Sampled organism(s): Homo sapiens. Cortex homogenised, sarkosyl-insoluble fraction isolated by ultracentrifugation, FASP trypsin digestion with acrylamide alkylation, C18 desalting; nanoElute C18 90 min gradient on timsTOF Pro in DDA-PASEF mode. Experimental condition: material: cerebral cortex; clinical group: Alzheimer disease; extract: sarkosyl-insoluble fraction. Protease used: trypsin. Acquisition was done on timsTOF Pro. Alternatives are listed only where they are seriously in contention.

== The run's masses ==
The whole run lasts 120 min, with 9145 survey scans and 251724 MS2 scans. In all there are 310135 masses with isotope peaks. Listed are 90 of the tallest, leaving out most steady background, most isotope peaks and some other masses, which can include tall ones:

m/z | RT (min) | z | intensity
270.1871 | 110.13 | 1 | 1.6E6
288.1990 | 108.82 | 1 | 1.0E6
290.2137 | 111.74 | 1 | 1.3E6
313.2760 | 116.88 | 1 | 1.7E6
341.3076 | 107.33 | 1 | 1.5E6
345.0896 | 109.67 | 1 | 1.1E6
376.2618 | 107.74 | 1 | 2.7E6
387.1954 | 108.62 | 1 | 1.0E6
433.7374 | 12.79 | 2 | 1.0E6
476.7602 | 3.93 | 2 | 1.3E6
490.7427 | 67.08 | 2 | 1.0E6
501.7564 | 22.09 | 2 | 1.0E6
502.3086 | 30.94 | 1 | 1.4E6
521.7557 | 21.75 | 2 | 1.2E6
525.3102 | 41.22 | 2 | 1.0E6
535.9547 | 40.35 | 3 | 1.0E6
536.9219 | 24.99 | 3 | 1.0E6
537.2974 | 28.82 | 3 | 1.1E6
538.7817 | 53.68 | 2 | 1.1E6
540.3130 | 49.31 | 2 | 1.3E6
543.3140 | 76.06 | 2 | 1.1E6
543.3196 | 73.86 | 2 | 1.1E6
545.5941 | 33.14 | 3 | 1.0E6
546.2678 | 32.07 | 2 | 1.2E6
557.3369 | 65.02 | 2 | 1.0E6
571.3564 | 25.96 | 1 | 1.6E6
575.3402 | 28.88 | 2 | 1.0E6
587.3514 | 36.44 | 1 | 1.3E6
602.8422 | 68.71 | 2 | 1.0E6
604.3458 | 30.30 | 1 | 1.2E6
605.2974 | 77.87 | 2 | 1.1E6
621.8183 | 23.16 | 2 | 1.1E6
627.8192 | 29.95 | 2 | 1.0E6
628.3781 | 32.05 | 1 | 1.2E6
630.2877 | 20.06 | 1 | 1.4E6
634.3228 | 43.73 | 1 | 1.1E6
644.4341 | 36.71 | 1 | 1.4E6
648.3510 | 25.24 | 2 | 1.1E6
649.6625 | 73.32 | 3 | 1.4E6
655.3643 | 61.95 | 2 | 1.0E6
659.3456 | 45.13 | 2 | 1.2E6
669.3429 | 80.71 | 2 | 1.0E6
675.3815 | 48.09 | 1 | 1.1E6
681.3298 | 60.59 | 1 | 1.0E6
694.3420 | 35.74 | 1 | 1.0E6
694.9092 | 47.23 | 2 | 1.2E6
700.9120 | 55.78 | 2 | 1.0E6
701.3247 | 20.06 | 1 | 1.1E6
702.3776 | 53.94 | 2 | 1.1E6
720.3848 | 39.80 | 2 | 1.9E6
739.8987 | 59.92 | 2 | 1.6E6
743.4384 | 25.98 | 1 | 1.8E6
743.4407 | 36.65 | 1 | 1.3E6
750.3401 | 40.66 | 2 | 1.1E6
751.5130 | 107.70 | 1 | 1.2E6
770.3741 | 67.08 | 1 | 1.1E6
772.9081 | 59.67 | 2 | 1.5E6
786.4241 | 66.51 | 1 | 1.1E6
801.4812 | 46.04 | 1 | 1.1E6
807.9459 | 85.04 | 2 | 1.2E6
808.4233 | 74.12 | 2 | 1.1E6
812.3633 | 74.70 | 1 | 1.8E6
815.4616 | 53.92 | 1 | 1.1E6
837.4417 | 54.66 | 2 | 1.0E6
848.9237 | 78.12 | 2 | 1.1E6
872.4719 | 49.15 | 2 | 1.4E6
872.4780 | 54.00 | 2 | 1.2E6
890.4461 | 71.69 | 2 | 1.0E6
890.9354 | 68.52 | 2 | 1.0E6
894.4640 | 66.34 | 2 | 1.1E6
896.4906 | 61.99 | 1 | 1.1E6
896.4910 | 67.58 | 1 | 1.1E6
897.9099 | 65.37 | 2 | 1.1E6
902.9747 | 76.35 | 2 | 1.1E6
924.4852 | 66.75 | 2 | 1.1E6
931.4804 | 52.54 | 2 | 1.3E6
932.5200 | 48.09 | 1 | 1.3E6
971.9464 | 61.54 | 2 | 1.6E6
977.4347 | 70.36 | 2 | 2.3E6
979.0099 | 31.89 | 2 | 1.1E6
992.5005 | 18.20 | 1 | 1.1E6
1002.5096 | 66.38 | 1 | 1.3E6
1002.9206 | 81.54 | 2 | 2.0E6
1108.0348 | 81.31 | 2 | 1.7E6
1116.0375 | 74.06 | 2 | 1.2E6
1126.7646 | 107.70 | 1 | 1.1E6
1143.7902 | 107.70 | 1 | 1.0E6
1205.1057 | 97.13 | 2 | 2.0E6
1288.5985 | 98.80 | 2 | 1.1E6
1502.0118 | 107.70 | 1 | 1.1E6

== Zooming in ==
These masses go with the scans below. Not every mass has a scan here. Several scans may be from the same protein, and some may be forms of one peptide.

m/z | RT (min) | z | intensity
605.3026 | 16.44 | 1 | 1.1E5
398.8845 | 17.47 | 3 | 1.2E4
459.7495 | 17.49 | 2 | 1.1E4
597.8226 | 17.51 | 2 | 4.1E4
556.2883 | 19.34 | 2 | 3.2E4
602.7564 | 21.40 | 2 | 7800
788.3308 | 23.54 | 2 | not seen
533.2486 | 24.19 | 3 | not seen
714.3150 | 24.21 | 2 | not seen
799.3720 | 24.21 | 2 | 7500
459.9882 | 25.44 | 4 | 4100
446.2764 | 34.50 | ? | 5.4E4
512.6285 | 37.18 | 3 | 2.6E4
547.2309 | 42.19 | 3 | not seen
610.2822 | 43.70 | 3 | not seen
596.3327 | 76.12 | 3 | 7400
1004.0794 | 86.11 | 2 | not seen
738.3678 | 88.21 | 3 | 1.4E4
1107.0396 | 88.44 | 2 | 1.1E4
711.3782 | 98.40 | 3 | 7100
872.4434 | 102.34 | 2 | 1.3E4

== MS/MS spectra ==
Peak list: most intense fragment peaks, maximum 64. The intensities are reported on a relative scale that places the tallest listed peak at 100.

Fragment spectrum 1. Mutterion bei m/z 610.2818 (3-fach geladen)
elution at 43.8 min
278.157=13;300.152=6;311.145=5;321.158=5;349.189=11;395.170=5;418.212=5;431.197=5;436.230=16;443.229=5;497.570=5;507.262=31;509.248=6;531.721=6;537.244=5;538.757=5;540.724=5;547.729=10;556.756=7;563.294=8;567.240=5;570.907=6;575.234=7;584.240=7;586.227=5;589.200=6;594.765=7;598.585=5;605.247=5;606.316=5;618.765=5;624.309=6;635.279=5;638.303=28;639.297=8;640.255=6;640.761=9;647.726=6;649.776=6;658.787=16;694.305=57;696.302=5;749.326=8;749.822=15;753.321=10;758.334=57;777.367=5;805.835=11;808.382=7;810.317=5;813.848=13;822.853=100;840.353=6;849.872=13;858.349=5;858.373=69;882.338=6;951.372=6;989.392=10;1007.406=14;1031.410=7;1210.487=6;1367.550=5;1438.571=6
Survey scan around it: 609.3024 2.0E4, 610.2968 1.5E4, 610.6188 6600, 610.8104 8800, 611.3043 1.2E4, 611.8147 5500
Matched peaks: 278.16 (y(2)+), 349.19 (y(3)+), 436.23 (y(4)+), 507.26 (y(5)+), 638.30 (y(6)+), 753.32 (y(7)+), 1031.41 (y(9)+), 658.79 (y(11)++), 694.31 (y(12)++), 758.33 (y(13)++), 822.85 (y(14)++), 858.37 (y(15)++), 538.76 (b(9)++), 418.21 (y(4)-H2O+), 311.15 (y(6)-NH3++), 649.78 (y(11)-H2O++), 749.33 (y(13)-H2O++), 749.82 (y(13)-NH3++), 813.85 (y(14)-H2O++), 849.87 (y(15)-NH3++), 624.31 (b(6)-H2O+)
Peptide: LAEQAERYDDMASAMK, 99%

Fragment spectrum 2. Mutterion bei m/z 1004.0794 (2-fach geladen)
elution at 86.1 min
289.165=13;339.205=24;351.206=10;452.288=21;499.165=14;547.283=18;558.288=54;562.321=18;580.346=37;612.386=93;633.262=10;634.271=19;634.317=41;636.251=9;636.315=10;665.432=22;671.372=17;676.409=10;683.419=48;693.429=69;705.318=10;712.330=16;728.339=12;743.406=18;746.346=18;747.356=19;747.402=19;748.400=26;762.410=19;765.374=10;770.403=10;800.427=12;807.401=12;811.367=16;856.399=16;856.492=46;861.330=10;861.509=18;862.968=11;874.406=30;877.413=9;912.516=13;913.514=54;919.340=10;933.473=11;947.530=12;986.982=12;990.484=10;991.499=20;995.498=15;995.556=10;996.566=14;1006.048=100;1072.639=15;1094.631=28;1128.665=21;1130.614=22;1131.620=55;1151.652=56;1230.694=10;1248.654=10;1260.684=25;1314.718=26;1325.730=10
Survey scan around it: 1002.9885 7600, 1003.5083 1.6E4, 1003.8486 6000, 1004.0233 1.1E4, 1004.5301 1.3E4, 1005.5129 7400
Matched peaks: 289.17 (y(2)+), 612.39 (y(5)+), 683.42 (y(6)+), 1094.63 (y(10)+), 1151.65 (y(11)+), 1314.72 (y(12)+), 947.53 (y(17)++), 339.21 (b(3)+), 452.29 (b(4)+), 580.35 (b(5)+), 693.43 (b(6)+), 856.49 (b(7)+), 913.51 (b(8)+), 676.41 (b(6)-NH3+), 665.43 (a(6)+), 995.56 (precursor-NH3++), 743.41 (int. PQIQLY)
Peptide: LPQIQLYGPTNVAPIINR, 99%

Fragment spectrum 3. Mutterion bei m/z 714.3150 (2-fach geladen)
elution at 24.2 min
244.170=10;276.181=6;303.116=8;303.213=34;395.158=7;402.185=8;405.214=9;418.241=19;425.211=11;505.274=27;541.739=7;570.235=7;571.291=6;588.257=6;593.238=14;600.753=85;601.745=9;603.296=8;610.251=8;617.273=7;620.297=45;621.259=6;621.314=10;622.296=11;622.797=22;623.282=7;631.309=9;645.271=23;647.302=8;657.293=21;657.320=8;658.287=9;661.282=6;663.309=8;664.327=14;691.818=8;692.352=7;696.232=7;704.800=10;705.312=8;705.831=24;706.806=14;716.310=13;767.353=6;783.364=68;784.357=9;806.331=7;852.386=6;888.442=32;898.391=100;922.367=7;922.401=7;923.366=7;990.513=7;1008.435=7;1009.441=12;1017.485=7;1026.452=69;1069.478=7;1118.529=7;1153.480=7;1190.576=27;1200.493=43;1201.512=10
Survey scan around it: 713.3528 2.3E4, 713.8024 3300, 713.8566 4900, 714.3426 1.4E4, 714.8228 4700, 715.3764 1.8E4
Matched peaks: 303.21 (y(2)+), 418.24 (y(3)+), 505.27 (y(4)+), 620.30 (y(5)+), 783.36 (y(6)+), 898.39 (y(7)+), 1026.45 (y(8)+), 1200.49 (y(9)+), 600.75 (y(9)++), 657.29 (y(10)++), 402.19 (b(4)+), 645.27 (b(6)+), 923.37 (b(8)+), 1008.44 (y(8)-H2O+), 617.27 (a(6)+), 705.31 (precursor-H2O++)
Peptide: GGIC[+71.0371]QDYDSDKR, 99%

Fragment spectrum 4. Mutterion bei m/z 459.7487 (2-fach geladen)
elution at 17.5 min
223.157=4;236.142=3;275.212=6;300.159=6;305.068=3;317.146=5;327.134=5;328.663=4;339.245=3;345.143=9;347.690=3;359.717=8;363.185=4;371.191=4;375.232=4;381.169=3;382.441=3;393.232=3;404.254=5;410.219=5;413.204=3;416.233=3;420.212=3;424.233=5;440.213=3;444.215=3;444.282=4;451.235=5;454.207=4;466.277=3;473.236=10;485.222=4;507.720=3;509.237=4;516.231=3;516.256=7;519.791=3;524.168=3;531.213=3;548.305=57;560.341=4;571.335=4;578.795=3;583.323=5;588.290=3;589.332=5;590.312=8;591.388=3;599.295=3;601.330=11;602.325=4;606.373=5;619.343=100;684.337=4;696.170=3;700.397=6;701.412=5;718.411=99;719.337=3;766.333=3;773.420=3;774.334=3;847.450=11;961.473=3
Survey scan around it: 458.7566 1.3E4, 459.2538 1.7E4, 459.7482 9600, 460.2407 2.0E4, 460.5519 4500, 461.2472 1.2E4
Matched peaks: 275.21 (y(2)+), 404.25 (y(3)+), 548.31 (y(5)+), 619.34 (y(6)+), 718.41 (y(7)+), 847.45 (y(8)+), 424.23 (y(8)++), 300.16 (b(3)+), 371.19 (b(4)+), 601.33 (y(6)-H2O+), 602.33 (y(6)-NH3+), 700.40 (y(7)-H2O+), 440.21 (b(5)-H2O+), 451.24 (precursor-NH3++), 345.14 (int. ASGE)
Peptide: AEVASGEKK, 99%

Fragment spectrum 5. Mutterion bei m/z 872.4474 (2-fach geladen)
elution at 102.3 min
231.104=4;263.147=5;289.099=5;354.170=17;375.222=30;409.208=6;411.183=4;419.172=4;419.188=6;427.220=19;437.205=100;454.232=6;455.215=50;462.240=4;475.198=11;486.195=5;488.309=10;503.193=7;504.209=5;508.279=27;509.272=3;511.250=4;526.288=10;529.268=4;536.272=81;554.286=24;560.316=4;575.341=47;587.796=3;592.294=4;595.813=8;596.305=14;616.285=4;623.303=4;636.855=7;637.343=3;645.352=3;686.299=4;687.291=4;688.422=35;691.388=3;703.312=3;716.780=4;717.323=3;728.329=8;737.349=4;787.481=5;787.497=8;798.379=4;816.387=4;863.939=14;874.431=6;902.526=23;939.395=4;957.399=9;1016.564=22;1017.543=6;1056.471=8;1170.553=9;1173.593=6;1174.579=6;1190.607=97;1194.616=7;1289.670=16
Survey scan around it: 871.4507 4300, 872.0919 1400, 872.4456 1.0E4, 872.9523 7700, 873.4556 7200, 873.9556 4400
Matched peaks: 375.22 (y(3)+), 488.31 (y(4)+), 575.34 (y(5)+), 688.42 (y(6)+), 787.50 (y(7)+), 902.53 (y(8)+), 1016.56 (y(9)+), 1190.61 (y(10)+), 595.81 (y(10)++), 1289.67 (y(11)+), 645.35 (y(11)++), 354.17 (b(3)+), 455.22 (b(4)+), 554.29 (b(5)+), 728.33 (b(6)+), 957.40 (b(8)+), 1056.47 (b(9)+), 1173.59 (y(10)-NH3+), 437.21 (b(4)-H2O+), 536.27 (b(5)-H2O+), 939.40 (b(8)-H2O+), 427.22 (a(4)+), 526.29 (a(5)+), 863.94 (precursor-NH3++), 289.10 (int. C[+71.0371]N), 503.19 (int. VC[+71.0371]ND)
Peptide: [-18.0106]-ELETVC[+71.0371]NDVLSLLDK, 75%

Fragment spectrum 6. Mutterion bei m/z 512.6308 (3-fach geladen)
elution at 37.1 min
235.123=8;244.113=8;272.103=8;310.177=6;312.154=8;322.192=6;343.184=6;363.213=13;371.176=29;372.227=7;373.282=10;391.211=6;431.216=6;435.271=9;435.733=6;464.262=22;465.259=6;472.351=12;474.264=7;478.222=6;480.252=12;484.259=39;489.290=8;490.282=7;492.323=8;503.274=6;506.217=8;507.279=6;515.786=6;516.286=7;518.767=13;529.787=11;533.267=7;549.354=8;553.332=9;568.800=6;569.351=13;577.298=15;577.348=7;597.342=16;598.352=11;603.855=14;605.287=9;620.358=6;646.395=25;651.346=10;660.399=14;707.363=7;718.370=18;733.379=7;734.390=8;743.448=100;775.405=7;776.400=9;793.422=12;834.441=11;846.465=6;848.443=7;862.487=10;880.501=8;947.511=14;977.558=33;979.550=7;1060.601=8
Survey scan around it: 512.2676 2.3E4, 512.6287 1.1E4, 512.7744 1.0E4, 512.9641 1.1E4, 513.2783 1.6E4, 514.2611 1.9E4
Matched peaks: 373.28 (y(3)+), 472.35 (y(4)+), 646.40 (y(5)+), 743.45 (y(6)+), 372.23 (y(6)++), 880.50 (y(7)+), 977.56 (y(8)+), 489.29 (y(8)++), 553.33 (y(9)++), 603.86 (y(10)++), 660.40 (y(11)++), 431.22 (b(4)+), 793.42 (b(7)+), 312.15 (b(3)-H2O+), 775.41 (b(7)-H2O+), 776.40 (b(7)-NH3+), 363.21 (int. KPH), 371.18 (int. PC[+71.0371]V), 464.26 (int. TKPH), 484.26 (int. PC[+71.0371]VL), 506.22 (int. PHPC[+71.0371]), 597.34 (int. PC[+71.0371]VLL), 605.29 (int. PHPC[+71.0371]V), 718.37 (int. PHPC[+71.0371]VL)
Peptide: DTLTKPHPC[+71.0371]VLLK, 99%

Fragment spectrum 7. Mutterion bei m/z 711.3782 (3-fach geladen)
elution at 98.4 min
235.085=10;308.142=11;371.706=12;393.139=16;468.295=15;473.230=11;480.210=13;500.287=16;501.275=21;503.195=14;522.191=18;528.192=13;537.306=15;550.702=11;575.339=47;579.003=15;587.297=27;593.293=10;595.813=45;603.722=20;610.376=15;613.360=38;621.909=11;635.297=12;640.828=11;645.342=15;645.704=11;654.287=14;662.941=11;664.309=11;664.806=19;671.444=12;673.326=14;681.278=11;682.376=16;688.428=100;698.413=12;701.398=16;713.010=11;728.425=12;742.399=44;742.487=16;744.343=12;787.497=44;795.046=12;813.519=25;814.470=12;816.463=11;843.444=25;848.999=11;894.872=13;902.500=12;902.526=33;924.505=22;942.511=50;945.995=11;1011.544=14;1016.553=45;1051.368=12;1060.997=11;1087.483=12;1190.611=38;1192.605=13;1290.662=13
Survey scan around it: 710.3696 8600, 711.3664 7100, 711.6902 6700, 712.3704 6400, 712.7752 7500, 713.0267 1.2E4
Matched peaks: 575.34 (y(5)+), 688.43 (y(6)+), 787.50 (y(7)+), 902.53 (y(8)+), 1016.55 (y(9)+), 1190.61 (y(10)+), 595.81 (y(10)++), 645.34 (y(11)++), 613.36 (b(5)+), 742.40 (b(6)+), 371.71 (b(6)++), 843.44 (b(7)+), 942.51 (b(8)+), 673.33 (b(11)++), 587.30 (y(10)-NH3++), 924.51 (b(8)-H2O+), 664.31 (b(11)-H2O++), 664.81 (b(11)-NH3++), 473.23 (int. ELET), 503.20 (int. VC[+71.0371]ND)
Peptide: IEKELETVC[+71.0371]NDVLSLLDK, 99%

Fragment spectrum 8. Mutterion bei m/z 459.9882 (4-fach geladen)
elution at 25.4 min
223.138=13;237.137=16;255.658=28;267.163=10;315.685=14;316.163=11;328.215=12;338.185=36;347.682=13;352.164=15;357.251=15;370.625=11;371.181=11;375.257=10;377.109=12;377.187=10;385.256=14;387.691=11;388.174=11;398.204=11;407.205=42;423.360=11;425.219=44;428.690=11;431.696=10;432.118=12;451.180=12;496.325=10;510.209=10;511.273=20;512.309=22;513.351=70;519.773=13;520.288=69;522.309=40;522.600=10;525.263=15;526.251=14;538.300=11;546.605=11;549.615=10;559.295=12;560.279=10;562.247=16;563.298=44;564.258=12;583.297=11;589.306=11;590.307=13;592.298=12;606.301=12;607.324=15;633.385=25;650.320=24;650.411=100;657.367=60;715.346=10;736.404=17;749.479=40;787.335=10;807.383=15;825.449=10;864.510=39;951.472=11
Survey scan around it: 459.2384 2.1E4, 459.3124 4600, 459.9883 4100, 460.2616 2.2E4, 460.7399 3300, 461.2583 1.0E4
Matched peaks: 357.25 (y(3)+), 513.35 (y(4)+), 650.41 (y(5)+), 749.48 (y(6)+), 864.51 (y(7)+), 519.77 (y(8)++), 563.30 (y(9)++), 650.32 (y(10)++), 338.19 (b(3)+), 425.22 (b(4)+), 538.30 (b(5)+), 496.33 (y(4)-NH3+), 633.39 (y(5)-NH3+), 511.27 (y(8)-NH3++), 407.21 (b(4)-H2O+), 520.29 (b(5)-H2O+), 237.14 (int. VH), 352.16 (int. DVH)
Peptide: SLHSLC[+71.0371]SC[+71.0371]DVHRPLK, 99%

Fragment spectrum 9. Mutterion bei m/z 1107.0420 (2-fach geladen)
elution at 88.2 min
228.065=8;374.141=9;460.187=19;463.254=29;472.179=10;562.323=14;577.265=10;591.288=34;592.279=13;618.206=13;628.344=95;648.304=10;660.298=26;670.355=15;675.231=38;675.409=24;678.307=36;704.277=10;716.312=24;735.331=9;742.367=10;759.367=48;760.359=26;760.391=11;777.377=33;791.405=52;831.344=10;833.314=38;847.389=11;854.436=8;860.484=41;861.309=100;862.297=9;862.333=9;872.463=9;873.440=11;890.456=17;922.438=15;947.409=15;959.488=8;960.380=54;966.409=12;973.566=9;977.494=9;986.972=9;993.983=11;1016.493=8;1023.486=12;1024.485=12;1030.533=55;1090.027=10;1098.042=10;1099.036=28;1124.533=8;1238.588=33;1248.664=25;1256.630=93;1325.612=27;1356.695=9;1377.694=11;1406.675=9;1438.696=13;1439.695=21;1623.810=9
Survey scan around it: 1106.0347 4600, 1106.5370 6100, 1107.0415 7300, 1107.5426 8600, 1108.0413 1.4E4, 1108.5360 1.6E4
Matched peaks: 463.25 (y(4)+), 562.32 (y(5)+), 675.41 (y(6)+), 860.48 (y(8)+), 973.57 (y(9)+), 1248.66 (y(11)+), 1377.69 (y(12)+), 591.29 (b(5)+), 648.30 (b(6)+), 735.33 (b(7)+), 460.19 (b(4)-H2O+), 947.41 (b(9)-H2O+), 1098.04 (precursor-H2O++)
Peptide: NDTFLGSTEC[+71.0371]TLGQIVSQTK, 99%
Probable co-eluting peptide: DLYANTVLSGGTTMYPGIADR [z=2] - 577.27 (b(5)+), 628.34 (y(6)+), 678.31 (b(6)+), 777.38 (b(7)+), 791.41 (y(7)+), 977.49 (b(9)+), 1238.59 (y(12)+), 1325.61 (y(13)+), 1438.70 (y(14)+)

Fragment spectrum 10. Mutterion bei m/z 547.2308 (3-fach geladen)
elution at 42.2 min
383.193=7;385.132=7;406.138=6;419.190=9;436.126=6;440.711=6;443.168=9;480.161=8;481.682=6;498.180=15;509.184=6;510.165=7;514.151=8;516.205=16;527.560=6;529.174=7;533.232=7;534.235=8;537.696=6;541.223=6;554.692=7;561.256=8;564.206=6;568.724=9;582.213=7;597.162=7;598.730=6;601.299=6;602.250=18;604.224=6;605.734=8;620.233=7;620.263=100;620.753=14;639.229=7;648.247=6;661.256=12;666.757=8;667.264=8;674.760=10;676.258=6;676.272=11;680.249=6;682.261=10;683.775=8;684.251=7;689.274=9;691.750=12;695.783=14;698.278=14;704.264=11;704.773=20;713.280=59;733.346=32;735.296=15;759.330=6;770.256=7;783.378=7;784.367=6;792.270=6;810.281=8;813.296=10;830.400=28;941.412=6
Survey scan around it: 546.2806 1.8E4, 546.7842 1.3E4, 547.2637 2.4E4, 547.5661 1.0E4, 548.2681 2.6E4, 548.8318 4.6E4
Matched peaks: 419.19 (y(3)+), 533.23 (y(4)+), 620.26 (y(5)+), 733.35 (y(6)+), 830.40 (y(7)+), 620.23 (y(10)++), 735.30 (y(12)++), 810.28 (b(7)+), 516.21 (y(4)-NH3+), 602.25 (y(5)-H2O+), 554.69 (y(9)-H2O++), 676.26 (y(11)-NH3++), 383.19 (b(4)-H2O+), 792.27 (b(7)-H2O+), 541.22 (precursor-H2O+++)
Peptide: AVTELNEPLSNEDR, carrying an iron(III) ion in place of three protons (+52.911 Da) at an undetermined site, 90%

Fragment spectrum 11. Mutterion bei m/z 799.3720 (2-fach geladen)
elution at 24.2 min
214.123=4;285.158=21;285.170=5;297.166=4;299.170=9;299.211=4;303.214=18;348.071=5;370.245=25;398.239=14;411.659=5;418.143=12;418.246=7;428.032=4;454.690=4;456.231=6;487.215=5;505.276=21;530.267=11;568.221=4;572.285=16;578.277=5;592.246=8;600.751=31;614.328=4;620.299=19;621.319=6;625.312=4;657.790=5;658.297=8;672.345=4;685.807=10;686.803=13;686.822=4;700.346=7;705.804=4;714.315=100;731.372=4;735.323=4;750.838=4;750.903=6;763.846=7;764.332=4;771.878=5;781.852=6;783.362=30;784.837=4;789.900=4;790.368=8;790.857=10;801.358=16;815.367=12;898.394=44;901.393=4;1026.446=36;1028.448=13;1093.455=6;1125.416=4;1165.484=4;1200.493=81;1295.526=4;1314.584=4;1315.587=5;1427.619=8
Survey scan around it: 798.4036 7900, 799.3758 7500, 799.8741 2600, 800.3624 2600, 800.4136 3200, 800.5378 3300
Against scan 3, this peptide measures about 170.11 Da heavier. Shared peaks include scan 3's y(3)+, y(4)+, y(5)+, y(6)+, y(7)+, y(8)+, y(9)+ and y(9)++. Moved by the same mass: scan 3's b(4)+ to 572.29 (b(6)+ here), b(6)+ to 815.37 (b(8)+ here).
Matched peaks: 303.21 (y(2)+), 418.25 (y(3)+), 505.28 (y(4)+), 620.30 (y(5)+), 783.36 (y(6)+), 898.39 (y(7)+), 1026.45 (y(8)+), 1200.49 (y(9)+), 600.75 (y(9)++), 685.81 (y(11)++), 1427.62 (y(12)+), 714.32 (y(12)++), 763.85 (y(13)++), 285.16 (b(4)+), 398.24 (b(5)+), 572.29 (b(6)+), 700.35 (b(7)+), 815.37 (b(8)+), 1093.46 (b(10)+), 1295.53 (b(12)+), 592.25 (y(9)-NH3++), 705.80 (y(12)-NH3++), 370.25 (a(5)+), 672.35 (a(7)+), 790.37 (precursor-H2O++), 790.86 (precursor-NH3++)
Peptide: AVGGIC[+71.0371]QDYDSDKR, 99%

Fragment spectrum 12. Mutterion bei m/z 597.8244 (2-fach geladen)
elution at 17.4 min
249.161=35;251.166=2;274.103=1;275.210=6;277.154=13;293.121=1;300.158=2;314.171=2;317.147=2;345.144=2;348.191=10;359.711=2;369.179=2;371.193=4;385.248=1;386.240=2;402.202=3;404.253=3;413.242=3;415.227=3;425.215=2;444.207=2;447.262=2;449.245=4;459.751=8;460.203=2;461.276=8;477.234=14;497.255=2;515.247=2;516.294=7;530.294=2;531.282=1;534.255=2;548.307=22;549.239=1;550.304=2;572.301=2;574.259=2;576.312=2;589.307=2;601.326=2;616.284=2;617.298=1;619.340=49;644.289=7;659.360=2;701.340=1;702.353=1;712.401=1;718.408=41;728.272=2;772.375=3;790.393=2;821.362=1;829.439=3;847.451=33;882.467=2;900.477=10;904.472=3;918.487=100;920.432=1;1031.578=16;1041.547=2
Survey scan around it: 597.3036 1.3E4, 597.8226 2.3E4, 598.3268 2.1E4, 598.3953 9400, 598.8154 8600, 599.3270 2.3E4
Relative to scan 4, this peptide measures about 276.15 Da heavier. The two peak together, so the shorter may have broken off the longer in the ion source. Shared peaks include that scan's y(2)+, y(3)+, y(5)+, y(6)+, y(7)+ and y(8)+. Moved by the same mass: that scan's b(3)+ to 576.31 (b(5)+ here).
Matched peaks: 275.21 (y(2)+), 404.25 (y(3)+), 461.28 (y(4)+), 548.31 (y(5)+), 619.34 (y(6)+), 718.41 (y(7)+), 359.71 (y(7)++), 847.45 (y(8)+), 918.49 (y(9)+), 459.75 (y(9)++), 1031.58 (y(10)+), 516.29 (y(10)++), 277.15 (b(2)+), 348.19 (b(3)+), 477.23 (b(4)+), 576.31 (b(5)+), 920.43 (b(9)+), 386.24 (y(3)-H2O+), 530.29 (y(5)-H2O+), 531.28 (y(5)-NH3+), 601.33 (y(6)-H2O+), 829.44 (y(8)-H2O+), 415.23 (y(8)-H2O++), 900.48 (y(9)-H2O+), 249.16 (a(2)+), 449.25 (a(4)+), 589.31 (precursor-NH3++), 274.10 (int. SGE), 300.16 (int. AEV), 314.17 (int. LAE), 345.14 (int. ASGE), 371.19 (int. AEVA), 402.20 (int. SGEK), 413.24 (int. LAEV)
Peptide: YLAEVASGEKK, 99%

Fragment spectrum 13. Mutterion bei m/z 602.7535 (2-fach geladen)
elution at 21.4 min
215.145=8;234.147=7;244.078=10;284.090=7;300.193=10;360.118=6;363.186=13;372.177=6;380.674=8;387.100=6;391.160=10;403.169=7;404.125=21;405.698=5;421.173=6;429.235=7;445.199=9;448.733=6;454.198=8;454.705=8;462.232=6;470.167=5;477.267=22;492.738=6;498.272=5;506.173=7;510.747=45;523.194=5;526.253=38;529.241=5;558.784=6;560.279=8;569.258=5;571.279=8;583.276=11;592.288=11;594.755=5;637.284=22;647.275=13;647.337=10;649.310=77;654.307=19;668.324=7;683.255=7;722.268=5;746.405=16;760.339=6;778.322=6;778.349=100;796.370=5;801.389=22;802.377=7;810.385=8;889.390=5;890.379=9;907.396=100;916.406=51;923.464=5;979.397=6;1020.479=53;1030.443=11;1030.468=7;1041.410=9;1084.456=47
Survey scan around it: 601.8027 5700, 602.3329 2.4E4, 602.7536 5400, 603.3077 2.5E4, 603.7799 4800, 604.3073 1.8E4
Matched peaks: 234.15 (y(2)+), 363.19 (y(3)+), 526.25 (y(4)+), 654.31 (y(5)+), 801.39 (y(6)+), 916.41 (y(7)+), 1030.44 (y(8)+), 404.13 (b(3)+), 637.28 (y(5)-NH3+), 387.10 (b(3)-NH3+), 391.16 (int. DFQ), 421.17 (int. QYE)
Peptide: C[+71.0371]NDFQYESK, 99%

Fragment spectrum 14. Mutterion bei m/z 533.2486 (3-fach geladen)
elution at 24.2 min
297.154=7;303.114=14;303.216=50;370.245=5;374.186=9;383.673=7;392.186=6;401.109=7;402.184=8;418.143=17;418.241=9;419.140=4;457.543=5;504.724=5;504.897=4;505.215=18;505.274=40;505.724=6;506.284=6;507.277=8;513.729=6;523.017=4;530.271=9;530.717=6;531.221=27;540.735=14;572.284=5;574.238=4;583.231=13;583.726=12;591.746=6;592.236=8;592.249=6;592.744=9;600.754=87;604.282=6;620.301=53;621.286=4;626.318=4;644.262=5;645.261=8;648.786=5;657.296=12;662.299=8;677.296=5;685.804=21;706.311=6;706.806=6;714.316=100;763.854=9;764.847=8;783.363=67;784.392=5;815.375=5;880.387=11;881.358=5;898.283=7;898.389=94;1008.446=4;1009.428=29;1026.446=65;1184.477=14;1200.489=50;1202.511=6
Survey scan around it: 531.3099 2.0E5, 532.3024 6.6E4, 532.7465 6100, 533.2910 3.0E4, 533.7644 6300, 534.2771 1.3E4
Same neutral mass as scan 11, at another charge and at about the same time. The peaks in common include scan 11's y(6)+, y(7)+, y(8)+, y(9)+, y(9)++, y(11)++, y(12)++ and y(13)++.
Matched peaks: 303.22 (y(2)+), 418.24 (y(3)+), 505.27 (y(4)+), 620.30 (y(5)+), 783.36 (y(6)+), 392.19 (y(6)++), 898.39 (y(7)+), 1026.45 (y(8)+), 513.73 (y(8)++), 1200.49 (y(9)+), 600.75 (y(9)++), 657.30 (y(10)++), 685.80 (y(11)++), 714.32 (y(12)++), 763.85 (y(13)++), 572.28 (b(6)+), 815.38 (b(8)+), 383.67 (y(6)-NH3++), 880.39 (y(7)-H2O+), 881.36 (y(7)-NH3+), 1008.45 (y(8)-H2O+), 1009.43 (y(8)-NH3+), 504.72 (y(8)-H2O++), 505.22 (y(8)-NH3++), 591.75 (y(9)-H2O++), 592.24 (y(9)-NH3++), 648.79 (y(10)-NH3++), 677.30 (y(11)-NH3++), 303.11 (int. C[+71.0371]Q), 402.18 (int. GGIC[+71.0371]), 418.14 (int. C[+71.0371]QD), 531.22 (int. IC[+71.0371]QD), 592.25 (y(9)-H2O++ isotope)
Peptide: AVGGIC[+71.0371]QDYDSDKR, 99%

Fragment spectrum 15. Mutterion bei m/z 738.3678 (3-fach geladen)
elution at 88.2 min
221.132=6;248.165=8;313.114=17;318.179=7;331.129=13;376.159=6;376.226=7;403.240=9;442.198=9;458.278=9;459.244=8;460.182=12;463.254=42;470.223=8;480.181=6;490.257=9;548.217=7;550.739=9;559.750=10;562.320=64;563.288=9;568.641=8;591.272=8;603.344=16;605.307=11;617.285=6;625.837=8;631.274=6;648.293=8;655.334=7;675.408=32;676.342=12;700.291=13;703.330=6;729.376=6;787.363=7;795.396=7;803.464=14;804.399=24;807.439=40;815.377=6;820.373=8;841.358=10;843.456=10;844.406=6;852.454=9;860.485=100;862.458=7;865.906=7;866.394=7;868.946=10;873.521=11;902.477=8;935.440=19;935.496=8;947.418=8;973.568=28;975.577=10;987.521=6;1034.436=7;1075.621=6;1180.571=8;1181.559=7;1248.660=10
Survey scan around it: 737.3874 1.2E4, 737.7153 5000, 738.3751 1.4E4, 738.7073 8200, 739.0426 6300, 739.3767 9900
The same neutral mass as scan 9, in a different charge state and at about the same time. The peaks in common include that scan's b(6)+, y(4)+, y(5)+, y(6)+, y(8)+, y(9)+ and y(11)+.
Matched peaks: 248.17 (y(2)+), 376.23 (y(3)+), 463.25 (y(4)+), 562.32 (y(5)+), 675.41 (y(6)+), 803.46 (y(7)+), 860.49 (y(8)+), 973.57 (y(9)+), 1248.66 (y(11)+), 331.13 (b(3)+), 591.27 (b(5)+), 648.29 (b(6)+), 843.46 (y(8)-NH3+), 313.11 (b(3)-H2O+), 460.18 (b(4)-H2O+), 631.27 (b(6)-NH3+), 947.42 (b(9)-H2O+), 318.18 (int. FLG)
Peptide: NDTFLGSTEC[+71.0371]TLGQIVSQTK, 99%

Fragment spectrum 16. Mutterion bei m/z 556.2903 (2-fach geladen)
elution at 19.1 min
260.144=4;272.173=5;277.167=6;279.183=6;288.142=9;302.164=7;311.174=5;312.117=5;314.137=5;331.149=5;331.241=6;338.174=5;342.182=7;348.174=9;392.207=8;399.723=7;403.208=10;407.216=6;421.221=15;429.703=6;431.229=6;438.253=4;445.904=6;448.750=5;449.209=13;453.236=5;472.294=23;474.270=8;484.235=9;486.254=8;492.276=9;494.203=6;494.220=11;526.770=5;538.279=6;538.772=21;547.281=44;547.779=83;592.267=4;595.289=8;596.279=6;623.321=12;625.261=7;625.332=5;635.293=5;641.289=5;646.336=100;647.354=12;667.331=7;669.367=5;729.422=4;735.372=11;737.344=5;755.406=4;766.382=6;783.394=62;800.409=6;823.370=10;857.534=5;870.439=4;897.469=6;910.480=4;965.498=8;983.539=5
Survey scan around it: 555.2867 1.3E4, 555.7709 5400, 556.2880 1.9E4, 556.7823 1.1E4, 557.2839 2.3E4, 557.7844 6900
Matched peaks: 272.17 (y(2)+), 472.29 (y(4)+), 646.34 (y(5)+), 783.39 (y(6)+), 392.21 (y(6)++), 448.75 (y(7)++), 342.18 (y(3)-NH3+), 766.38 (y(6)-NH3+), 965.50 (y(8)-H2O+), 311.17 (b(3)-H2O+), 449.21 (b(4)-NH3+), 735.37 (b(6)-H2O+), 823.37 (b(7)-NH3+), 547.28 (precursor-H2O++), 547.78 (precursor-NH3++), 260.14 (int. C[+71.0371]L-CO), 288.14 (int. C[+71.0371]L), 312.12 (int. HC[+71.0371])
Peptide: QSLHC[+71.0371]LSPR, 99%

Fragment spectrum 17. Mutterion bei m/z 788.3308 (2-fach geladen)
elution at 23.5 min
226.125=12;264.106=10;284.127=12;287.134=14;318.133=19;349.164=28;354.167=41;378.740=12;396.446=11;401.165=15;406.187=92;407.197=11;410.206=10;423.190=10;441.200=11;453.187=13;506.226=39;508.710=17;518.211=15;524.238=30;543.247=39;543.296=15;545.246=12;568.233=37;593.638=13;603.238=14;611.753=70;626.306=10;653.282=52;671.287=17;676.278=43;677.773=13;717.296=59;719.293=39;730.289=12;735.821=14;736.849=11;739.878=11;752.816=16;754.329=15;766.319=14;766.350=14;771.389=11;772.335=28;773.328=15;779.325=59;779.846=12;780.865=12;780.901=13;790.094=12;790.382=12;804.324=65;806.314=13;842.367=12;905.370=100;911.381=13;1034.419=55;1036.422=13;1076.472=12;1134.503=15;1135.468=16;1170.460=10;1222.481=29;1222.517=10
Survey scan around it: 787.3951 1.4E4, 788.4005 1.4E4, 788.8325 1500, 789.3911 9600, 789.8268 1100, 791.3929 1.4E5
Matched peaks: 349.16 (y(2)+), 406.19 (y(3)+), 543.25 (y(4)+), 717.30 (y(5)+), 804.32 (y(6)+), 905.37 (y(7)+), 453.19 (y(7)++), 1034.42 (y(8)+), 1135.47 (y(9)+), 568.23 (y(9)++), 1222.48 (y(10)+), 611.75 (y(10)++), 676.28 (y(11)++), 354.17 (b(3)+), 441.20 (b(4)+), 671.29 (b(6)+), 772.34 (b(7)+), 1170.46 (b(10)+), 508.71 (y(8)-H2O++), 603.24 (y(10)-NH3++), 423.19 (b(4)-H2O+), 524.24 (b(5)-H2O+), 653.28 (b(6)-H2O+), 754.33 (b(7)-H2O+), 779.33 (precursor-H2O++)
Peptide: [-17.0265]-QIESTETSC[+71.0371]HGC[+71.0371]R, 99%

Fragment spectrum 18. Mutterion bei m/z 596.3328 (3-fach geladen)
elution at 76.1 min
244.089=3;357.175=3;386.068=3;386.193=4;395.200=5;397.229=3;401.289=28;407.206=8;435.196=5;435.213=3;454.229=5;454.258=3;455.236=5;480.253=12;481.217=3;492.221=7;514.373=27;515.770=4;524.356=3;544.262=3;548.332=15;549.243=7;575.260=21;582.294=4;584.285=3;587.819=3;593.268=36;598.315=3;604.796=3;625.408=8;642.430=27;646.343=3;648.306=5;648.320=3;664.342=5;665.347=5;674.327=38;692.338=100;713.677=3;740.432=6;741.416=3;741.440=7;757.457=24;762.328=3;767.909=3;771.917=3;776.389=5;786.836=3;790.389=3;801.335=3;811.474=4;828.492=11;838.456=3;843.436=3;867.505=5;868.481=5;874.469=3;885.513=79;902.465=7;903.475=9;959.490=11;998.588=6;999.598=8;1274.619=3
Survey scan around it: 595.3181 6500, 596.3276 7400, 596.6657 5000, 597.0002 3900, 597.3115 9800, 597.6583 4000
Matched peaks: 401.29 (y(3)+), 828.49 (y(7)+), 885.51 (y(8)+), 998.59 (y(9)+), 838.46 (y(14)++), 902.47 (b(7)+), 959.49 (b(8)+), 480.25 (b(8)++), 544.26 (b(9)++), 665.35 (b(11)++), 811.47 (y(7)-NH3+), 867.51 (y(8)-H2O+), 868.48 (y(8)-NH3+), 386.19 (b(6)-H2O++), 874.47 (a(7)+)
Peptide: [-17.0265]-QRM[+15.9949]KM[+15.9949]VIGQLEGILR, 99%

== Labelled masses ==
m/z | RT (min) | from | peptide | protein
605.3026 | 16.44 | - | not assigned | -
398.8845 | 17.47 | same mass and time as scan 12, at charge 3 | YLAEVASGEKK | YWHAH
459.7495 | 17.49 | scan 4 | AEVASGEKK | YWHAH
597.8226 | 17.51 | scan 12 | YLAEVASGEKK | YWHAH
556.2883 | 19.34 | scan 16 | QSLHC[+71.0371]LSPR | CPNE6
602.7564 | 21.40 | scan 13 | C[+71.0371]NDFQYESK | YWHAH
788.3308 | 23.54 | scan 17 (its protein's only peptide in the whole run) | [-17.0265]-QIESTETSC[+71.0371]HGC[+71.0371]R | RNF114 (rests on one peptide)
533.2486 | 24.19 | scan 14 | AVGGIC[+71.0371]QDYDSDKR | CPNE6
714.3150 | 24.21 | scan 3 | GGIC[+71.0371]QDYDSDKR | CPNE6
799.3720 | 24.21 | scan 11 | AVGGIC[+71.0371]QDYDSDKR | CPNE6
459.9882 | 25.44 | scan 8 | SLHSLC[+71.0371]SC[+71.0371]DVHRPLK | CPNE6
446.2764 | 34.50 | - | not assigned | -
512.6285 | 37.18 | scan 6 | DTLTKPHPC[+71.0371]VLLK | CPNE6
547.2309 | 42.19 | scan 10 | AVTELNEPLSNEDR with an iron(III) ion in place of three protons (+52.911 Da) (unlocalised) | YWHAH
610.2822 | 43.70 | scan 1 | LAEQAERYDDMASAMK | YWHAH
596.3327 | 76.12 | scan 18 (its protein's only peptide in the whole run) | [-17.0265]-QRM[+15.9949]KM[+15.9949]VIGQLEGILR | INSYN1 (rests on one peptide)
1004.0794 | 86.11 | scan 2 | LPQIQLYGPTNVAPIINR | CPNE6
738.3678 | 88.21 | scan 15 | NDTFLGSTEC[+71.0371]TLGQIVSQTK | CPNE6
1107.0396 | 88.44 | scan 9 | NDTFLGSTEC[+71.0371]TLGQIVSQTK | CPNE6
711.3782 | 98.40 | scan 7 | IEKELETVC[+71.0371]NDVLSLLDK | YWHAH
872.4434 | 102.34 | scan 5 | [-18.0106]-ELETVC[+71.0371]NDVLSLLDK (uncertain) | YWHAH, if the peptide is right

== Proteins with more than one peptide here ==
- Scans 1, 4, 7, 10, 12 and 13: 6 peptides of 14-3-3 protein eta (YWHAH, Q04917). These scans cover residues 13-42, 89-106, 112-120 and 133-143 of its 246 residues. Scan 5 may belong here too.
- Scans 2, 3, 6, 8, 9, 11, 14, 15 and 16: 7 peptides of Copine-6 (CPNE6, O95741). These scans cover residues 35-47, 103-122, 210-224, 324-332, 343-356 and 401-418 of its 557 residues.